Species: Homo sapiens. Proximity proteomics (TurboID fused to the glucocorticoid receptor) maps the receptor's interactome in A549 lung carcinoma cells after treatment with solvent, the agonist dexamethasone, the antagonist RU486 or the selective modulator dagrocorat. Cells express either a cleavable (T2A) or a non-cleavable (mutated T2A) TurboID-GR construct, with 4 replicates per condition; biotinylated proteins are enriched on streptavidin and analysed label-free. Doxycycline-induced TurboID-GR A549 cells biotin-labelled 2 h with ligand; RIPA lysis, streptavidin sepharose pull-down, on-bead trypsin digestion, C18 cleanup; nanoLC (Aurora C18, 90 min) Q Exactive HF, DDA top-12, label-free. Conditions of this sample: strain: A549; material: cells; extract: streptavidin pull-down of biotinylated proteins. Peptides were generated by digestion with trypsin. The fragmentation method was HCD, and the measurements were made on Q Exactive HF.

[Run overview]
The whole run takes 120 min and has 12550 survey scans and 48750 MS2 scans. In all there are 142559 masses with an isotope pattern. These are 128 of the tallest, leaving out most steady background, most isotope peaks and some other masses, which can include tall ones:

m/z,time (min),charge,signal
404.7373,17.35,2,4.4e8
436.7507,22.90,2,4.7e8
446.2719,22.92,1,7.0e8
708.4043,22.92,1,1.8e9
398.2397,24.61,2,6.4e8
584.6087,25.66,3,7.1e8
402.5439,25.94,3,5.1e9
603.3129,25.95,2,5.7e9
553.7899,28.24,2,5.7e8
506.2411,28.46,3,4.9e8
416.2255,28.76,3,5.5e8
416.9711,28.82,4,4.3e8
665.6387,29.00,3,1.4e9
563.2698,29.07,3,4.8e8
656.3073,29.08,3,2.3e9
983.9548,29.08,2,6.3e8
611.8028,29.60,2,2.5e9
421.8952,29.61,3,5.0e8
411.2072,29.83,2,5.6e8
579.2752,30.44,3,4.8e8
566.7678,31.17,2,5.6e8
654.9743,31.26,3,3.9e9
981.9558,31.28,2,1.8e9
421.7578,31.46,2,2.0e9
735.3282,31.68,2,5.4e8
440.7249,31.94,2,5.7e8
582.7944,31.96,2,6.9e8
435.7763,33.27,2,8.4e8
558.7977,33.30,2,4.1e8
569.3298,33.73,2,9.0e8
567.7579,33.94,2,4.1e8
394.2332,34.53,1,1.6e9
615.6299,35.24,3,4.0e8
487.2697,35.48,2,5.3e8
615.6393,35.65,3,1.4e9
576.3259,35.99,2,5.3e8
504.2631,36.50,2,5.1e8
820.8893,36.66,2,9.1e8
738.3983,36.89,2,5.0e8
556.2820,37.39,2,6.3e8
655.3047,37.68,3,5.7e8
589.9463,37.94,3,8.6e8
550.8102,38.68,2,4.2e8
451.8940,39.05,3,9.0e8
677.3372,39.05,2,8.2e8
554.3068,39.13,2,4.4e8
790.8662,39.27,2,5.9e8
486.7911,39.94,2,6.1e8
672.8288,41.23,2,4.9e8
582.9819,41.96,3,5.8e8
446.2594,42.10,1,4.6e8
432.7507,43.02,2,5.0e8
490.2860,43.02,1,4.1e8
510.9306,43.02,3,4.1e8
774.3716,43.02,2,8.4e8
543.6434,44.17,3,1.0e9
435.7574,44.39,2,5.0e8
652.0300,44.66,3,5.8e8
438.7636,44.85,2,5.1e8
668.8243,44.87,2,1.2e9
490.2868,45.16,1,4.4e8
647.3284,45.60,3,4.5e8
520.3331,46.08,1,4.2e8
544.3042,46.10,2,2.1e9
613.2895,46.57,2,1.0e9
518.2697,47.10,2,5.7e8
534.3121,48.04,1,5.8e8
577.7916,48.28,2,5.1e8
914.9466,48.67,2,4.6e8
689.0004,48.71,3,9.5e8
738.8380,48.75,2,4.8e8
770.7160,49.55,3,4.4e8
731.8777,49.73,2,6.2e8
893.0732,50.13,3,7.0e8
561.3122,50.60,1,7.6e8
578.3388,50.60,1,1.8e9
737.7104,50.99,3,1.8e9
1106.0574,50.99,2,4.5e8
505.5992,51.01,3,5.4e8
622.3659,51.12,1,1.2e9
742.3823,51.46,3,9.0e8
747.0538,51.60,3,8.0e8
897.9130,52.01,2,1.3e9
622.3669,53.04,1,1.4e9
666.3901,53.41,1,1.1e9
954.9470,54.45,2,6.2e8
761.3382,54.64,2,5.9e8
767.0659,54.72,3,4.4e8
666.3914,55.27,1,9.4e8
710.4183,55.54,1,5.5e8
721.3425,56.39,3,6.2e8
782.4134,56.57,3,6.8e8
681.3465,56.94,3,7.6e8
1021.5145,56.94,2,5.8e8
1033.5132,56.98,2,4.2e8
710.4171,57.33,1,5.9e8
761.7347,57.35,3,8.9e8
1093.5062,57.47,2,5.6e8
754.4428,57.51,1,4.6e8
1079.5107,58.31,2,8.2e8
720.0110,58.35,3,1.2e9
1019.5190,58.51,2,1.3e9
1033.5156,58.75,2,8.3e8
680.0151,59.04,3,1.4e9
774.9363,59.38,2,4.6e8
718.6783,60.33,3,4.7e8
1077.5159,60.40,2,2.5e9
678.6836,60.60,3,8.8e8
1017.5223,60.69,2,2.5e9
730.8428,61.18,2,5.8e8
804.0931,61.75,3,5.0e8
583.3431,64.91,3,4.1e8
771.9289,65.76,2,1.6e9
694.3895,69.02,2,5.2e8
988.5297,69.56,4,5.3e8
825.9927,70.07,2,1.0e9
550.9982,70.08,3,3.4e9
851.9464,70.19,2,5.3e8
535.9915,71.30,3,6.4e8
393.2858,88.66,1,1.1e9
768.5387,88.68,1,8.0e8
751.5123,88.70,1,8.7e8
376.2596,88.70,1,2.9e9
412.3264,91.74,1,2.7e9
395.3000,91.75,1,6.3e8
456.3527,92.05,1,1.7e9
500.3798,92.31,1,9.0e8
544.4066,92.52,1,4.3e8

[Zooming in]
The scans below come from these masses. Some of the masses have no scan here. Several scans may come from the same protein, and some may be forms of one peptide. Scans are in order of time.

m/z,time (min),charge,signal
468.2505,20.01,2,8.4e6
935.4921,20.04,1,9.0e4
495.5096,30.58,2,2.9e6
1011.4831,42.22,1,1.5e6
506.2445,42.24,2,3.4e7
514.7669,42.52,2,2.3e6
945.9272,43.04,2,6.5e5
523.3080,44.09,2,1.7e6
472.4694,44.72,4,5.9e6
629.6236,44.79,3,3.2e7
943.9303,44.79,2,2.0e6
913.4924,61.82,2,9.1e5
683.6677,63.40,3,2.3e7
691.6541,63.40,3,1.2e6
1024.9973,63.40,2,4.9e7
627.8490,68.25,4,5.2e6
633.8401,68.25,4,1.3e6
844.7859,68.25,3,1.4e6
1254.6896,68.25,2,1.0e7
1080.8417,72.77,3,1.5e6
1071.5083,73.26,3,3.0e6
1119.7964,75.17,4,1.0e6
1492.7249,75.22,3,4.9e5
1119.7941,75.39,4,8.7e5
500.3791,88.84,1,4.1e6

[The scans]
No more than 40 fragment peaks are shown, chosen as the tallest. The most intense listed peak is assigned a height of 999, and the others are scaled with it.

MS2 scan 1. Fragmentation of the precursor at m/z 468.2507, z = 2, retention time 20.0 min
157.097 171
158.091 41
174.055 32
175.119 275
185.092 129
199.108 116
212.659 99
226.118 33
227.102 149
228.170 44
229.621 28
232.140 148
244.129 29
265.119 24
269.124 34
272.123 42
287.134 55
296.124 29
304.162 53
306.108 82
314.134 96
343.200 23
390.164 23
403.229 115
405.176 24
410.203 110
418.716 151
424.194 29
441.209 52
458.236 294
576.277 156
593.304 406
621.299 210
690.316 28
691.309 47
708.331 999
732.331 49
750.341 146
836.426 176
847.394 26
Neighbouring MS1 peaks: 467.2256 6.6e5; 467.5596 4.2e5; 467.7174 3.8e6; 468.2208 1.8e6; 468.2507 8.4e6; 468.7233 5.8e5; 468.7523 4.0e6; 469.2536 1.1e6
Top candidate: VKDW[Trp->Kynurenin]VER
Estimated confidence: 90%
Lower-ranked matches: none
Fragment assignments: 158.091 y1-NH3, 175.119 y1, 228.170 b2, 244.129 int(KD), 287.134 y2-NH3, 304.162 y2, 306.108 int(DW[Trp->Kynurenin]), 343.200 b3, 403.229 y3, 405.176 int(DW[Trp->Kynurenin]V), 410.203 y6-NH3(2+), 418.716 y6(2+), 576.277 y4-NH3, 593.304 y4, 690.316 y5-H2O, 691.309 y5-NH3, 708.331 y5, 836.426 y6

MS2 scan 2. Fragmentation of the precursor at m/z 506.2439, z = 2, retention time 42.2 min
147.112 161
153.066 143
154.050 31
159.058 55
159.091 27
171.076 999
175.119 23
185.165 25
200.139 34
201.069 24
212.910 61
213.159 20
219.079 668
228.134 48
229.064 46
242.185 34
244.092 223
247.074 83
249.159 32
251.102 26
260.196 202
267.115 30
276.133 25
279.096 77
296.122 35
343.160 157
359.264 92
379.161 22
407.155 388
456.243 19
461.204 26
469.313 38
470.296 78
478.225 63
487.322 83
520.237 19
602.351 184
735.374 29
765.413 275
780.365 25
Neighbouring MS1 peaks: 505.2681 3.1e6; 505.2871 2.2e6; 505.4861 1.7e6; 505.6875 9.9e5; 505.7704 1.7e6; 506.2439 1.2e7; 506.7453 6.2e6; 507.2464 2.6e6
Top candidate: DMYDQVLK
Estimated confidence: 99%
Lower-ranked matches: none
Fragment assignments: 147.112 y1, 185.165 int(VL-CO), 200.139 int(QV-CO), 213.159 int(VL), 219.079 a2, 228.134 int(QV), 229.064 b2-H2O, 242.185 y2-H2O, 244.092 int(DQ), 247.074 b2, 251.102 int(YD-CO), 260.196 y2, 279.096 int(YD), 343.160 int(DQV), 359.264 y3, 407.155 int(YDQ), 456.243 int(DQVL), 469.313 y4-H2O, 470.296 y4-NH3, 487.322 y4, 602.351 y5, 765.413 y6

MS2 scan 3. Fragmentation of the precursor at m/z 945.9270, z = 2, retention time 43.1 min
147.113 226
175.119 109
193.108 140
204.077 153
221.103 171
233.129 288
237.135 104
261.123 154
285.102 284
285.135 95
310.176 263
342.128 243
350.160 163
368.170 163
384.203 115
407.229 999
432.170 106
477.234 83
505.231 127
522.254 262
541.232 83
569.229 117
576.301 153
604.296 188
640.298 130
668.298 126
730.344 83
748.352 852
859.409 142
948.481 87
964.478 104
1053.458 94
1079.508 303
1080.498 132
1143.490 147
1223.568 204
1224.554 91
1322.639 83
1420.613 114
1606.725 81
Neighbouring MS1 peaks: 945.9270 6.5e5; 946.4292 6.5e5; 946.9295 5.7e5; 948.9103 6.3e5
Top candidate: HM[Oxidation]FHVAW[Trp->Kynurenin]VDPEDPYK
Estimated confidence: 80%
Lower-ranked matches: anything else (confidence 20%)
Fragment assignments: 147.113 y1, 221.103 b2-CH4SO, 233.129 int(PY-CO), 237.135 int(HV), 261.123 int(PY), 285.102 b2, 285.135 int(FH), 310.176 y2, 342.128 int(DPE), 368.170 b3-CH4SO, 384.203 int(FHV), 407.229 y3, 432.170 b3, 505.231 y4-NH3, 522.254 y4, 541.232 a4, 569.229 b4, 604.296 b5-CH4SO, 640.298 a5, 668.298 b5, 730.344 y12(2+), 748.352 y6, 964.478 b8-CH4SO, 1079.508 b9-CH4SO, 1223.568 y10, 1322.639 y11

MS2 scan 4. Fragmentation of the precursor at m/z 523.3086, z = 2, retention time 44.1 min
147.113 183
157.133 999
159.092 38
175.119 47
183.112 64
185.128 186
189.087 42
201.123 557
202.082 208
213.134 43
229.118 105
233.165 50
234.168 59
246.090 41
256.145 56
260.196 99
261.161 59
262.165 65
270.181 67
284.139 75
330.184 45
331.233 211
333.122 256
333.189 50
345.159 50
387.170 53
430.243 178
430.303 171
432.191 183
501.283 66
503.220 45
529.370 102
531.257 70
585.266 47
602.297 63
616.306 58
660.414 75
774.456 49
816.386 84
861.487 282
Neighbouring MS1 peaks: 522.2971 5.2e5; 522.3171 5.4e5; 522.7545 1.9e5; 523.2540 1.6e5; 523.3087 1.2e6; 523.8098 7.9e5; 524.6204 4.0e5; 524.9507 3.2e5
Top candidate: AISNMVVALK
Estimated confidence: 99%
Lower-ranked matches: none
Fragment assignments: 147.113 y1, 157.133 a2, 183.112 int(IS-H2O), 185.128 b2, 201.123 int(IS), 202.082 int(SN), 246.090 int(NM), 260.196 y2, 270.181 int(VVA), 330.184 int(MVV), 331.233 y3, 333.122 int(SNM), 345.159 int(NMV), 430.303 y4, 432.191 int(SNMV), 529.370 y5, 616.306 b6, 660.414 y6, 774.456 y7, 861.487 y8

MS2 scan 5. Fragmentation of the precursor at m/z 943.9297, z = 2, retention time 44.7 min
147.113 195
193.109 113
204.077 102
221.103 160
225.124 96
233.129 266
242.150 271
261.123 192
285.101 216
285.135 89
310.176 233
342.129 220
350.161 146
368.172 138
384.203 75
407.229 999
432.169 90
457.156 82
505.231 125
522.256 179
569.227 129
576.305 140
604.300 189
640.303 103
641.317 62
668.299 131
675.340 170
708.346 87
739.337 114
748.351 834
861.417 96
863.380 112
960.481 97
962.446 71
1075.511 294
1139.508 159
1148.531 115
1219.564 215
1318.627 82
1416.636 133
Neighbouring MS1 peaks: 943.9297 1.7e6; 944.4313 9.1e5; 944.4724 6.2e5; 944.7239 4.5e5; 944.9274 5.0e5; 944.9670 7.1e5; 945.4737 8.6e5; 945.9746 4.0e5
Top candidate: HM[Oxidation]FHVAWVDPEDPYK
Estimated confidence: 99%
Lower-ranked matches: none
Fragment assignments: 147.113 y1, 221.103 b2-CH4SO, 233.129 int(PY-CO), 261.123 int(PY), 285.101 b2, 285.135 int(FH), 310.176 y2, 342.129 int(DPE), 368.172 b3-CH4SO, 384.203 int(FHV), 407.229 y3, 432.169 b3, 457.156 int(DPED), 505.231 y4-NH3, 522.256 y4, 569.227 b4, 604.300 b5-CH4SO, 640.303 a5, 668.299 b5, 675.340 b6-CH4SO, 739.337 b6, 748.351 y6, 861.417 b7-CH4SO, 863.380 y7, 960.481 b8-CH4SO, 962.446 y8, 1075.511 b9-CH4SO, 1139.508 b9, 1148.531 y9, 1219.564 y10, 1318.627 y11, 1416.636 b12-CH4SO

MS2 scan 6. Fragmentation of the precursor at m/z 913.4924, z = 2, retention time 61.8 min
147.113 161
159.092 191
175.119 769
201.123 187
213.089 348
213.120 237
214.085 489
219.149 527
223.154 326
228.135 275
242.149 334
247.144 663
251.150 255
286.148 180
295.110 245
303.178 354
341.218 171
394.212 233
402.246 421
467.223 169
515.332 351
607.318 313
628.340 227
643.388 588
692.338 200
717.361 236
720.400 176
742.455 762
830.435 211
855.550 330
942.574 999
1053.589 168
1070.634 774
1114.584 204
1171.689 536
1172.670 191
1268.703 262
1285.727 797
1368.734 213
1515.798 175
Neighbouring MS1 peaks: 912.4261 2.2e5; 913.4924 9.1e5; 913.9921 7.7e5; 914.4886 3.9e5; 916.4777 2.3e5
Top candidate: VFFM[Oxidation]NTQSIVQLVQR
Estimated confidence: 90%
Lower-ranked matches: none
Fragment assignments: 175.119 y1, 201.123 int(SI), 219.149 a2, 228.135 int(VQ), 242.149 int(QL), 247.144 b2, 286.148 y2-NH3, 295.110 int(FM[Oxidation]), 303.178 y2, 341.218 int(IVQ), 394.212 b3, 402.246 y3, 515.332 y4, 643.388 y5, 692.338 b6-CH4SO, 742.455 y6, 855.550 y7, 942.574 y8, 1053.589 y9-NH3, 1070.634 y9, 1171.689 y10, 1268.703 y11-NH3, 1285.727 y11

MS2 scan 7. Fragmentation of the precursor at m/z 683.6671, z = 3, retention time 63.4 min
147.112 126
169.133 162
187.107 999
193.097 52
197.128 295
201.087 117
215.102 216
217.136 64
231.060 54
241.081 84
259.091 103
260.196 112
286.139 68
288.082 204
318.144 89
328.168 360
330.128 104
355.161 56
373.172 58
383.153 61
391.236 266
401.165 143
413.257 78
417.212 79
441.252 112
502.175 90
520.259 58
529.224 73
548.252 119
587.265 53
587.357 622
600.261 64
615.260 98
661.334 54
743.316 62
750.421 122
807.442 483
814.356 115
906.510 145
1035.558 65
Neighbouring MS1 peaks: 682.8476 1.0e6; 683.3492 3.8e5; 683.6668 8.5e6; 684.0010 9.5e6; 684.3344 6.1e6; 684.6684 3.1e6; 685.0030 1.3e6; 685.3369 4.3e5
Top candidate: DVDDGLQAAEEVGYPVMIK
Estimated confidence: 99%
Lower-ranked matches: none
Fragment assignments: 147.112 y1, 169.133 int(PV-CO), 187.107 a2, 197.128 int(PV), 201.087 int(AE), 215.102 b2, 231.060 int(DD), 241.081 int(EE-H2O), 259.091 int(EE), 260.196 y2, 286.139 int(DGL), 288.082 int(DDG), 318.144 int(GYP), 328.168 int(PVM), 330.128 b3, 391.236 y3, 401.165 int(DDGL), 417.212 int(VGYP), 441.252 int(PVMI), 502.175 b5, 587.265 a6, 587.357 y5, 615.260 b6, 743.316 b7, 750.421 y6, 807.442 y7, 814.356 b8, 906.510 y8, 1035.558 y9

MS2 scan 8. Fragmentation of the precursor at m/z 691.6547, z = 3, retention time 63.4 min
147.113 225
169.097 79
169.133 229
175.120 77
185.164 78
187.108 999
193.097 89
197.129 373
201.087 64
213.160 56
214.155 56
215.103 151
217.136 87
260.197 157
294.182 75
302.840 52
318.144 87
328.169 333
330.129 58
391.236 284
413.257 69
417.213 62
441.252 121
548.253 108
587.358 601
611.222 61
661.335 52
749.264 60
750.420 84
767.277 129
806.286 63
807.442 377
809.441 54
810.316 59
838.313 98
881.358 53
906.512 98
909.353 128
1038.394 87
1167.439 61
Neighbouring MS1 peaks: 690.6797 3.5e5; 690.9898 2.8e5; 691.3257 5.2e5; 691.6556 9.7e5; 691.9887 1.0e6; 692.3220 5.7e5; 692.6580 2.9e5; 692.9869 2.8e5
Against scan 7, this peptide measures about 23.96 Da heavier. Shared peaks include that scan's b3, y1, y2, y3, y5, y6, y7 and y8. Shifted by that mass: scan 7's b7 to 767.277, b8 to 838.313.
Top candidate: DVDDGLQAAEEVGYPVMIK plus an aluminium ion in place of three protons (+23.958 Da), site not determined
Estimated confidence: 90%
Lower-ranked matches: none
Fragment assignments: 147.113 y1, 169.133 int(PV-CO), 187.108 a2, 197.129 int(PV), 201.087 int(AE), 215.103 b2, 260.197 y2, 294.182 y5(2+), 318.144 int(GYP), 328.169 int(PVM), 330.129 b3, 391.236 y3, 417.213 int(VGYP), 441.252 int(PVMI), 587.358 y5, 749.264 b7-H2O, 750.420 y6, 767.277 b7, 807.442 y7, 810.316 a8, 838.313 b8, 881.358 a9, 906.512 y8, 909.353 b9, 1038.394 b10, 1167.439 b11

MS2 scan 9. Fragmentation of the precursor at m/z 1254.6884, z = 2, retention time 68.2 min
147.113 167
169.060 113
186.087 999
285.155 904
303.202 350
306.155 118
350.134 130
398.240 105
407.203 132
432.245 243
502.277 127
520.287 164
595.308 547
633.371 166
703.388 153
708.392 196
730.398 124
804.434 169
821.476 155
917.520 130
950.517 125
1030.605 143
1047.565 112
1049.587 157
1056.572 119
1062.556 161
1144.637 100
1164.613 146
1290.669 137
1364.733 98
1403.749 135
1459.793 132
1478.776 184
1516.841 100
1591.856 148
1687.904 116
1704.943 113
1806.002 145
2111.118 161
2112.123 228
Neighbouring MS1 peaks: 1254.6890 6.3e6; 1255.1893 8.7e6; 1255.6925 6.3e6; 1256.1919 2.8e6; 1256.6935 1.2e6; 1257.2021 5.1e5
Top candidate: GQVLPAHTLLNTVDVELIYEGVK
Estimated confidence: 99%
Lower-ranked matches: none
Fragment assignments: 147.113 y1, 169.060 b2-NH3, 186.087 b2, 285.155 b3, 303.202 y3, 306.155 int(PAH), 350.134 int(YEG), 398.240 b4, 407.203 int(PAHT), 432.245 y4, 520.287 int(PAHTL), 595.308 y5, 633.371 int(PAHTLL), 703.388 b7, 708.392 y6, 730.398 b14(2+), 804.434 b8, 821.476 y7, 917.520 b9, 950.517 y8, 1030.605 b10, 1047.565 y19-NH3(2+), 1049.587 y9, 1144.637 b11, 1164.613 y10, 1364.733 y12, 1459.793 b14, 1478.776 y13, 1591.856 y14, 1687.904 b16, 1704.943 y15, 1806.002 y16, 2111.118 y19, 2112.123 y19 13C

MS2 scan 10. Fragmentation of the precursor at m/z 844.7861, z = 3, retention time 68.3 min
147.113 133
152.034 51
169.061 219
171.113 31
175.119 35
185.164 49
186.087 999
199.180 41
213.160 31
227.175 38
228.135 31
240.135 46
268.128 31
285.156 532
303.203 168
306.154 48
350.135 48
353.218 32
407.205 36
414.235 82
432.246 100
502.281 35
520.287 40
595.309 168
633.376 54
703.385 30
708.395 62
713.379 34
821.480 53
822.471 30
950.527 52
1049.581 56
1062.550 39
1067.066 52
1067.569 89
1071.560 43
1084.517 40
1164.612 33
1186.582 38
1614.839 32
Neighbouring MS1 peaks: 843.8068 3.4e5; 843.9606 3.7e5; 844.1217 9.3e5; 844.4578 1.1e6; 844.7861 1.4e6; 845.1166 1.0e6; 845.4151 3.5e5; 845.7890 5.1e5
Relative to scan 9, the neutral mass is about 23.97 Da heavier. Shared peaks include that scan's y1, y3, y4, y5, y6, y7, y8 and y9.
Top candidate: GQVLPAHTLLNTVDVELIYEGVK with an aluminium ion in place of three protons (+23.958 Da) (unlocalised)
Estimated confidence: 90%
Lower-ranked matches: none
Fragment assignments: 147.113 y1, 169.061 b2-NH3, 185.164 int(VL-CO), 186.087 b2, 199.180 int(LL-CO), 213.160 int(VL), 227.175 int(LL), 228.135 int(QV), 268.128 b3-NH3, 285.156 b3, 303.203 y3, 306.154 int(PAH), 350.135 int(YEG), 407.205 int(PAHT), 414.235 y4-H2O, 432.246 y4, 520.287 int(PAHTL), 595.309 y5, 633.376 int(PAHTLL), 703.385 b7, 708.395 y6, 821.480 y7, 950.527 y8, 1049.581 y9

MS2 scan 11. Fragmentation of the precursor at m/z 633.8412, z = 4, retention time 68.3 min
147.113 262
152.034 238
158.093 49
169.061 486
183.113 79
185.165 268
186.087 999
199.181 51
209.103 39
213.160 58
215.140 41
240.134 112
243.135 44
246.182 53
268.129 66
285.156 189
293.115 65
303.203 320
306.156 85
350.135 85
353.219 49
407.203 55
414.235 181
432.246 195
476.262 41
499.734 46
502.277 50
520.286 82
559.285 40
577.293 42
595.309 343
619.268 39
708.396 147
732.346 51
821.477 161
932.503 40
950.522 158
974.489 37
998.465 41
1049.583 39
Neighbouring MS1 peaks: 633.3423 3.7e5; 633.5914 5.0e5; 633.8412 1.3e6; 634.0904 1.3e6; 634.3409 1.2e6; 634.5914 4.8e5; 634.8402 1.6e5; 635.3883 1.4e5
Top candidate: not identified

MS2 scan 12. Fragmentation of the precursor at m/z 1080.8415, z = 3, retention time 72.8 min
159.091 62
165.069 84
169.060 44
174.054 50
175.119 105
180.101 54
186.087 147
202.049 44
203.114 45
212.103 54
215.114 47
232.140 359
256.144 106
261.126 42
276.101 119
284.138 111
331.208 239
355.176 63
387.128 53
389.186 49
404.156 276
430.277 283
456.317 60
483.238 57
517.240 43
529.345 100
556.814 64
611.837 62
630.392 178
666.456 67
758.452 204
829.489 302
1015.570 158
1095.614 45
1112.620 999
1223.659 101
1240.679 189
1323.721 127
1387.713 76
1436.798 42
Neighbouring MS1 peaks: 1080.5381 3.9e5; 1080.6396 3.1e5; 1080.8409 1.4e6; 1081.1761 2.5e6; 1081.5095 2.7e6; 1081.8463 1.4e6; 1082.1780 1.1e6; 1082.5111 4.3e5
Top candidate: GQW[Dioxidation]LSGFFDYGSFSEIM[Oxidation]QPWAQTVVVGR
Estimated confidence: 90%
Lower-ranked matches: none
Fragment assignments: 159.091 immonium W, 169.060 b2-NH3, 175.119 y1, 186.087 b2, 215.114 y2-NH3, 232.140 y2, 256.144 int(PW-CO), 261.126 int(IM[Oxidation]), 276.101 int(M[Oxidation]Q), 284.138 int(PW), 331.208 y3, 355.176 int(PWA), 387.128 b3-NH3, 389.186 int(IM[Oxidation]Q), 404.156 b3, 430.277 y4, 483.238 int(QPWA), 517.240 b4, 529.345 y5, 556.814 y10(2+), 611.837 y11-H2O(2+), 630.392 y6, 758.452 y7, 829.489 y8, 1015.570 y9, 1112.620 y10, 1223.659 y11-NH3, 1240.679 y11, 1323.721 y12-CH4SO, 1387.713 y12, 1436.798 y13-CH4SO

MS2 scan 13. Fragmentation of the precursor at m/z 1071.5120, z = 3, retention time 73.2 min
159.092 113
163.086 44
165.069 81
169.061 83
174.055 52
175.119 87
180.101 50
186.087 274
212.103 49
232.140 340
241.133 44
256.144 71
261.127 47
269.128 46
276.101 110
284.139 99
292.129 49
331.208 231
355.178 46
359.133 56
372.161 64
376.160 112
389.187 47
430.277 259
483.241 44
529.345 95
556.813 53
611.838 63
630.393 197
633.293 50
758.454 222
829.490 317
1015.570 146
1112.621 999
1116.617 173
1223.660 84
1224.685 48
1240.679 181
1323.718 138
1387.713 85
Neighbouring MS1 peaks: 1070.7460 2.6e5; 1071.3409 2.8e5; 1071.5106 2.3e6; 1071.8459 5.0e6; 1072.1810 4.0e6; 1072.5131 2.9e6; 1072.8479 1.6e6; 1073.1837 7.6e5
Against scan 12, this peptide measures about 27.99 Da lighter. The peaks in common include scan 12's y6, y7, y8, y9, y10, y10(2+), y11 and y12. Shifted by that mass: scan 12's b3 to 376.160.
Top candidate: GQW[Trp->Kynurenin]LSGFFDYGSFSEIM[Oxidation]QPWAQTVVVGR
Estimated confidence: 85%
Lower-ranked matches: anything else (confidence 15%)
Fragment assignments: 159.092 immonium W, 169.061 b2-NH3, 175.119 y1, 186.087 b2, 232.140 y2, 256.144 int(PW-CO), 261.127 int(IM[Oxidation]), 276.101 int(M[Oxidation]Q), 284.139 int(PW), 292.129 int(SGF), 331.208 y3, 355.178 int(PWA), 359.133 b3-NH3, 376.160 b3, 389.187 int(IM[Oxidation]Q), 430.277 y4, 529.345 y5, 556.813 y10(2+), 611.838 y11-H2O(2+), 630.393 y6, 633.293 b6, 758.454 y7, 829.490 y8, 1015.570 y9, 1112.621 y10, 1223.660 y11-NH3, 1240.679 y11, 1323.718 y12-CH4SO, 1387.713 y12

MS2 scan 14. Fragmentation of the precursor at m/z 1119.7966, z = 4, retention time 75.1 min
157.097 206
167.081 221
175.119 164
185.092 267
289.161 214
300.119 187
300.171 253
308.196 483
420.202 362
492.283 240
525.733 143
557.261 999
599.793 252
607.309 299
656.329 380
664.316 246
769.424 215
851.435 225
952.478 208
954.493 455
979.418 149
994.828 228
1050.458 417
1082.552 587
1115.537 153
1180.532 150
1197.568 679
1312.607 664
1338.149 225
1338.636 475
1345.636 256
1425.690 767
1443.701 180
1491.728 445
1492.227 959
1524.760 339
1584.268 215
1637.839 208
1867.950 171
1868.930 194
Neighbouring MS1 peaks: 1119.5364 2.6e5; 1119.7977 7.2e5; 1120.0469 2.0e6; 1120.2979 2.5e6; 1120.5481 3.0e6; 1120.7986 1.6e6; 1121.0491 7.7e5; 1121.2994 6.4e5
Top candidate: LWESM[Oxidation]STQAFLPSPPLPSDMLTYTELVLDDQGQLVHMNR
Estimated confidence: 99%
Lower-ranked matches: none
Fragment assignments: 157.097 int(PS-CO), 167.081 int(PS-H2O), 175.119 y1, 185.092 int(PS), 289.161 y2, 300.119 int(PSD), 300.171 b2, 308.196 int(PPL), 420.202 y3, 492.283 int(PSPPL), 557.261 y4, 607.309 int(PPLPSD), 656.329 y5, 954.493 y8, 979.418 b8, 994.828 y26(3+), 1050.458 b9, 1082.552 y9, 1115.537 p-NH3(4+), 1197.568 y10, 1312.607 y11, 1338.149 y23(2+), 1425.690 y12, 1491.728 y26(2+), 1492.227 y26(2+) 13C, 1524.760 y13, 1637.839 y14

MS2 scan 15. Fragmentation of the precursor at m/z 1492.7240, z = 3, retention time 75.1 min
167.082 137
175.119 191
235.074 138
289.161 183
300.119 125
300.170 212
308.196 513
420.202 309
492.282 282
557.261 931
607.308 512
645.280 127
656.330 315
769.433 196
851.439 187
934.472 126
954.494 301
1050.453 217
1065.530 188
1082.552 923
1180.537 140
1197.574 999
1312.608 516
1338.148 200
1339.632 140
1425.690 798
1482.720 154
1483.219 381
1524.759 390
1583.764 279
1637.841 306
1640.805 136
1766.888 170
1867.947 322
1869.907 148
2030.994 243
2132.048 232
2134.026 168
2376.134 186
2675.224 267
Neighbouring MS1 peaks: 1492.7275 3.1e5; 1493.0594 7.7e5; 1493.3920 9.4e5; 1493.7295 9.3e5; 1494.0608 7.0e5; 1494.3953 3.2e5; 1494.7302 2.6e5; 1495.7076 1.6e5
The same neutral mass as scan 14, in a different charge state and at about the same time. The peaks in common include that scan's y8, y9, y10, y11, y12, y13, y14 and y23(2+).
Top candidate: LWESM[Oxidation]STQAFLPSPPLPSDMLTYTELVLDDQGQLVHMNR
Estimated confidence: 99%
Lower-ranked matches: none
Fragment assignments: 175.119 y1, 235.074 int(SM[Oxidation]), 289.161 y2, 300.119 int(PSD), 300.170 b2, 308.196 int(PPL), 420.202 y3, 492.282 int(PSPPL), 557.261 y4, 607.308 int(PPLPSD), 656.330 y5, 934.472 y16(2+), 954.494 y8, 1050.453 b9, 1065.530 y9-NH3, 1082.552 y9, 1197.574 y10, 1312.608 y11, 1338.148 y23(2+), 1425.690 y12, 1482.720 y26-H2O(2+), 1483.219 y26-NH3(2+), 1524.759 y13, 1637.841 y14, 1766.888 y15, 1867.947 y16, 2030.994 y17, 2132.048 y18

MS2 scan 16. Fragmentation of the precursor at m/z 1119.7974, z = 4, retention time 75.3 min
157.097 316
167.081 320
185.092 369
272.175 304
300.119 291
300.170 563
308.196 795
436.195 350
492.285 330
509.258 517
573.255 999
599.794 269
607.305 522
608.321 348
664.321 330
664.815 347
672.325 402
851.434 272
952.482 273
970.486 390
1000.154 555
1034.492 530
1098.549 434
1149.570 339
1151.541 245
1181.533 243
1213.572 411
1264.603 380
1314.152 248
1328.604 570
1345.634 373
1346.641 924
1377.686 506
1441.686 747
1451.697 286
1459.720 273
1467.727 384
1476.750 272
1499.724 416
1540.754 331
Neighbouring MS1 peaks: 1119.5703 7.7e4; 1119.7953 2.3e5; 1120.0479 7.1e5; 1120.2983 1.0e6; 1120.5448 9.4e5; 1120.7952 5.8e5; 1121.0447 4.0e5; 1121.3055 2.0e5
Top candidate: LWESMSTQAFLPSPPLPSDMLTYTELVLDDQGQLVHM[Oxidation]NR
Estimated confidence: 90%
Lower-ranked matches: none
Fragment assignments: 157.097 int(PS-CO), 167.081 int(PS-H2O), 185.092 int(PS), 272.175 a2, 300.119 int(PSD), 300.170 b2, 308.196 int(PPL), 436.195 y3, 509.258 y4-CH4SO, 573.255 y4, 607.305 int(PPLPSD), 672.325 y5, 970.486 y8, 1000.154 y26(3+), 1098.549 y9, 1149.570 y10-CH4SO, 1181.533 b10, 1213.572 y10, 1264.603 y11-CH4SO, 1328.604 y11, 1377.686 y12-CH4SO, 1441.686 y12, 1467.727 y26-CH4SO(2+), 1476.750 y13-CH4SO, 1499.724 y26(2+), 1540.754 y13

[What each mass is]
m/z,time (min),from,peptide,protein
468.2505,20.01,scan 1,VKDW[Trp->Kynurenin]VER,ACACA
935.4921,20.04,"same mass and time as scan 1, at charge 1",VKDW[Trp->Kynurenin]VER,ACACA
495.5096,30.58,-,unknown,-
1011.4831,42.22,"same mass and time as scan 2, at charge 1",DMYDQVLK,ACACA (or a close relative)
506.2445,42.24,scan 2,DMYDQVLK,ACACA (or a close relative)
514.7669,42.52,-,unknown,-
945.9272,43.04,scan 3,HM[Oxidation]FHVAW[Trp->Kynurenin]VDPEDPYK (uncertain),"ACACA, if the peptide is right"
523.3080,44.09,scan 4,AISNMVVALK,ACACA (or a close relative)
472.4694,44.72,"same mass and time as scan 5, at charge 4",HM[Oxidation]FHVAWVDPEDPYK,ACACA
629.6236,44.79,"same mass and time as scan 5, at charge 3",HM[Oxidation]FHVAWVDPEDPYK,ACACA
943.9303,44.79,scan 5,HM[Oxidation]FHVAWVDPEDPYK,ACACA
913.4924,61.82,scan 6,VFFM[Oxidation]NTQSIVQLVQR,ACACA
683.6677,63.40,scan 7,DVDDGLQAAEEVGYPVMIK,ACACA
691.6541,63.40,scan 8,DVDDGLQAAEEVGYPVMIK with an aluminium ion in place of three protons (+23.958 Da) (unlocalised),ACACA
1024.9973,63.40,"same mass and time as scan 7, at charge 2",DVDDGLQAAEEVGYPVMIK,ACACA
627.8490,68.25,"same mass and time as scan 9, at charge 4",GQVLPAHTLLNTVDVELIYEGVK,ACACA
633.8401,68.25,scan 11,unknown,-
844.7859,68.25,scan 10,GQVLPAHTLLNTVDVELIYEGVK with an aluminium ion in place of three protons (+23.958 Da); the site is not settled,ACACA
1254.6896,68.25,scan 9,GQVLPAHTLLNTVDVELIYEGVK,ACACA
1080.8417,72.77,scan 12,GQW[Dioxidation]LSGFFDYGSFSEIM[Oxidation]QPWAQTVVVGR,ACACA
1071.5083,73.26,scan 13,GQW[Trp->Kynurenin]LSGFFDYGSFSEIM[Oxidation]QPWAQTVVVGR,ACACA
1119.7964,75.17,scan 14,LWESM[Oxidation]STQAFLPSPPLPSDMLTYTELVLDDQGQLVHMNR,ACACA
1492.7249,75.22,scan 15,LWESM[Oxidation]STQAFLPSPPLPSDMLTYTELVLDDQGQLVHMNR,ACACA
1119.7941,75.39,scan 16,LWESMSTQAFLPSPPLPSDMLTYTELVLDDQGQLVHM[Oxidation]NR,ACACA
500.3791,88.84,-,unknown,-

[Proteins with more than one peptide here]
- Scans 1, 2, 4, 5, 6, 7, 8, 9, 10, 12, 13, 14, 15 and 16: 9 peptides of Acetyl-CoA carboxylase 1 (ACACA, Q13085). These scans cover residues 293-311, 570-579, 658-680, 878-884, 960-974, 1612-1650, 1732-1746, 1948-1975 and 2055-2062 of its 2346 residues. 2 of the peptides could also come from a close relative. Scan 3 may belong here too.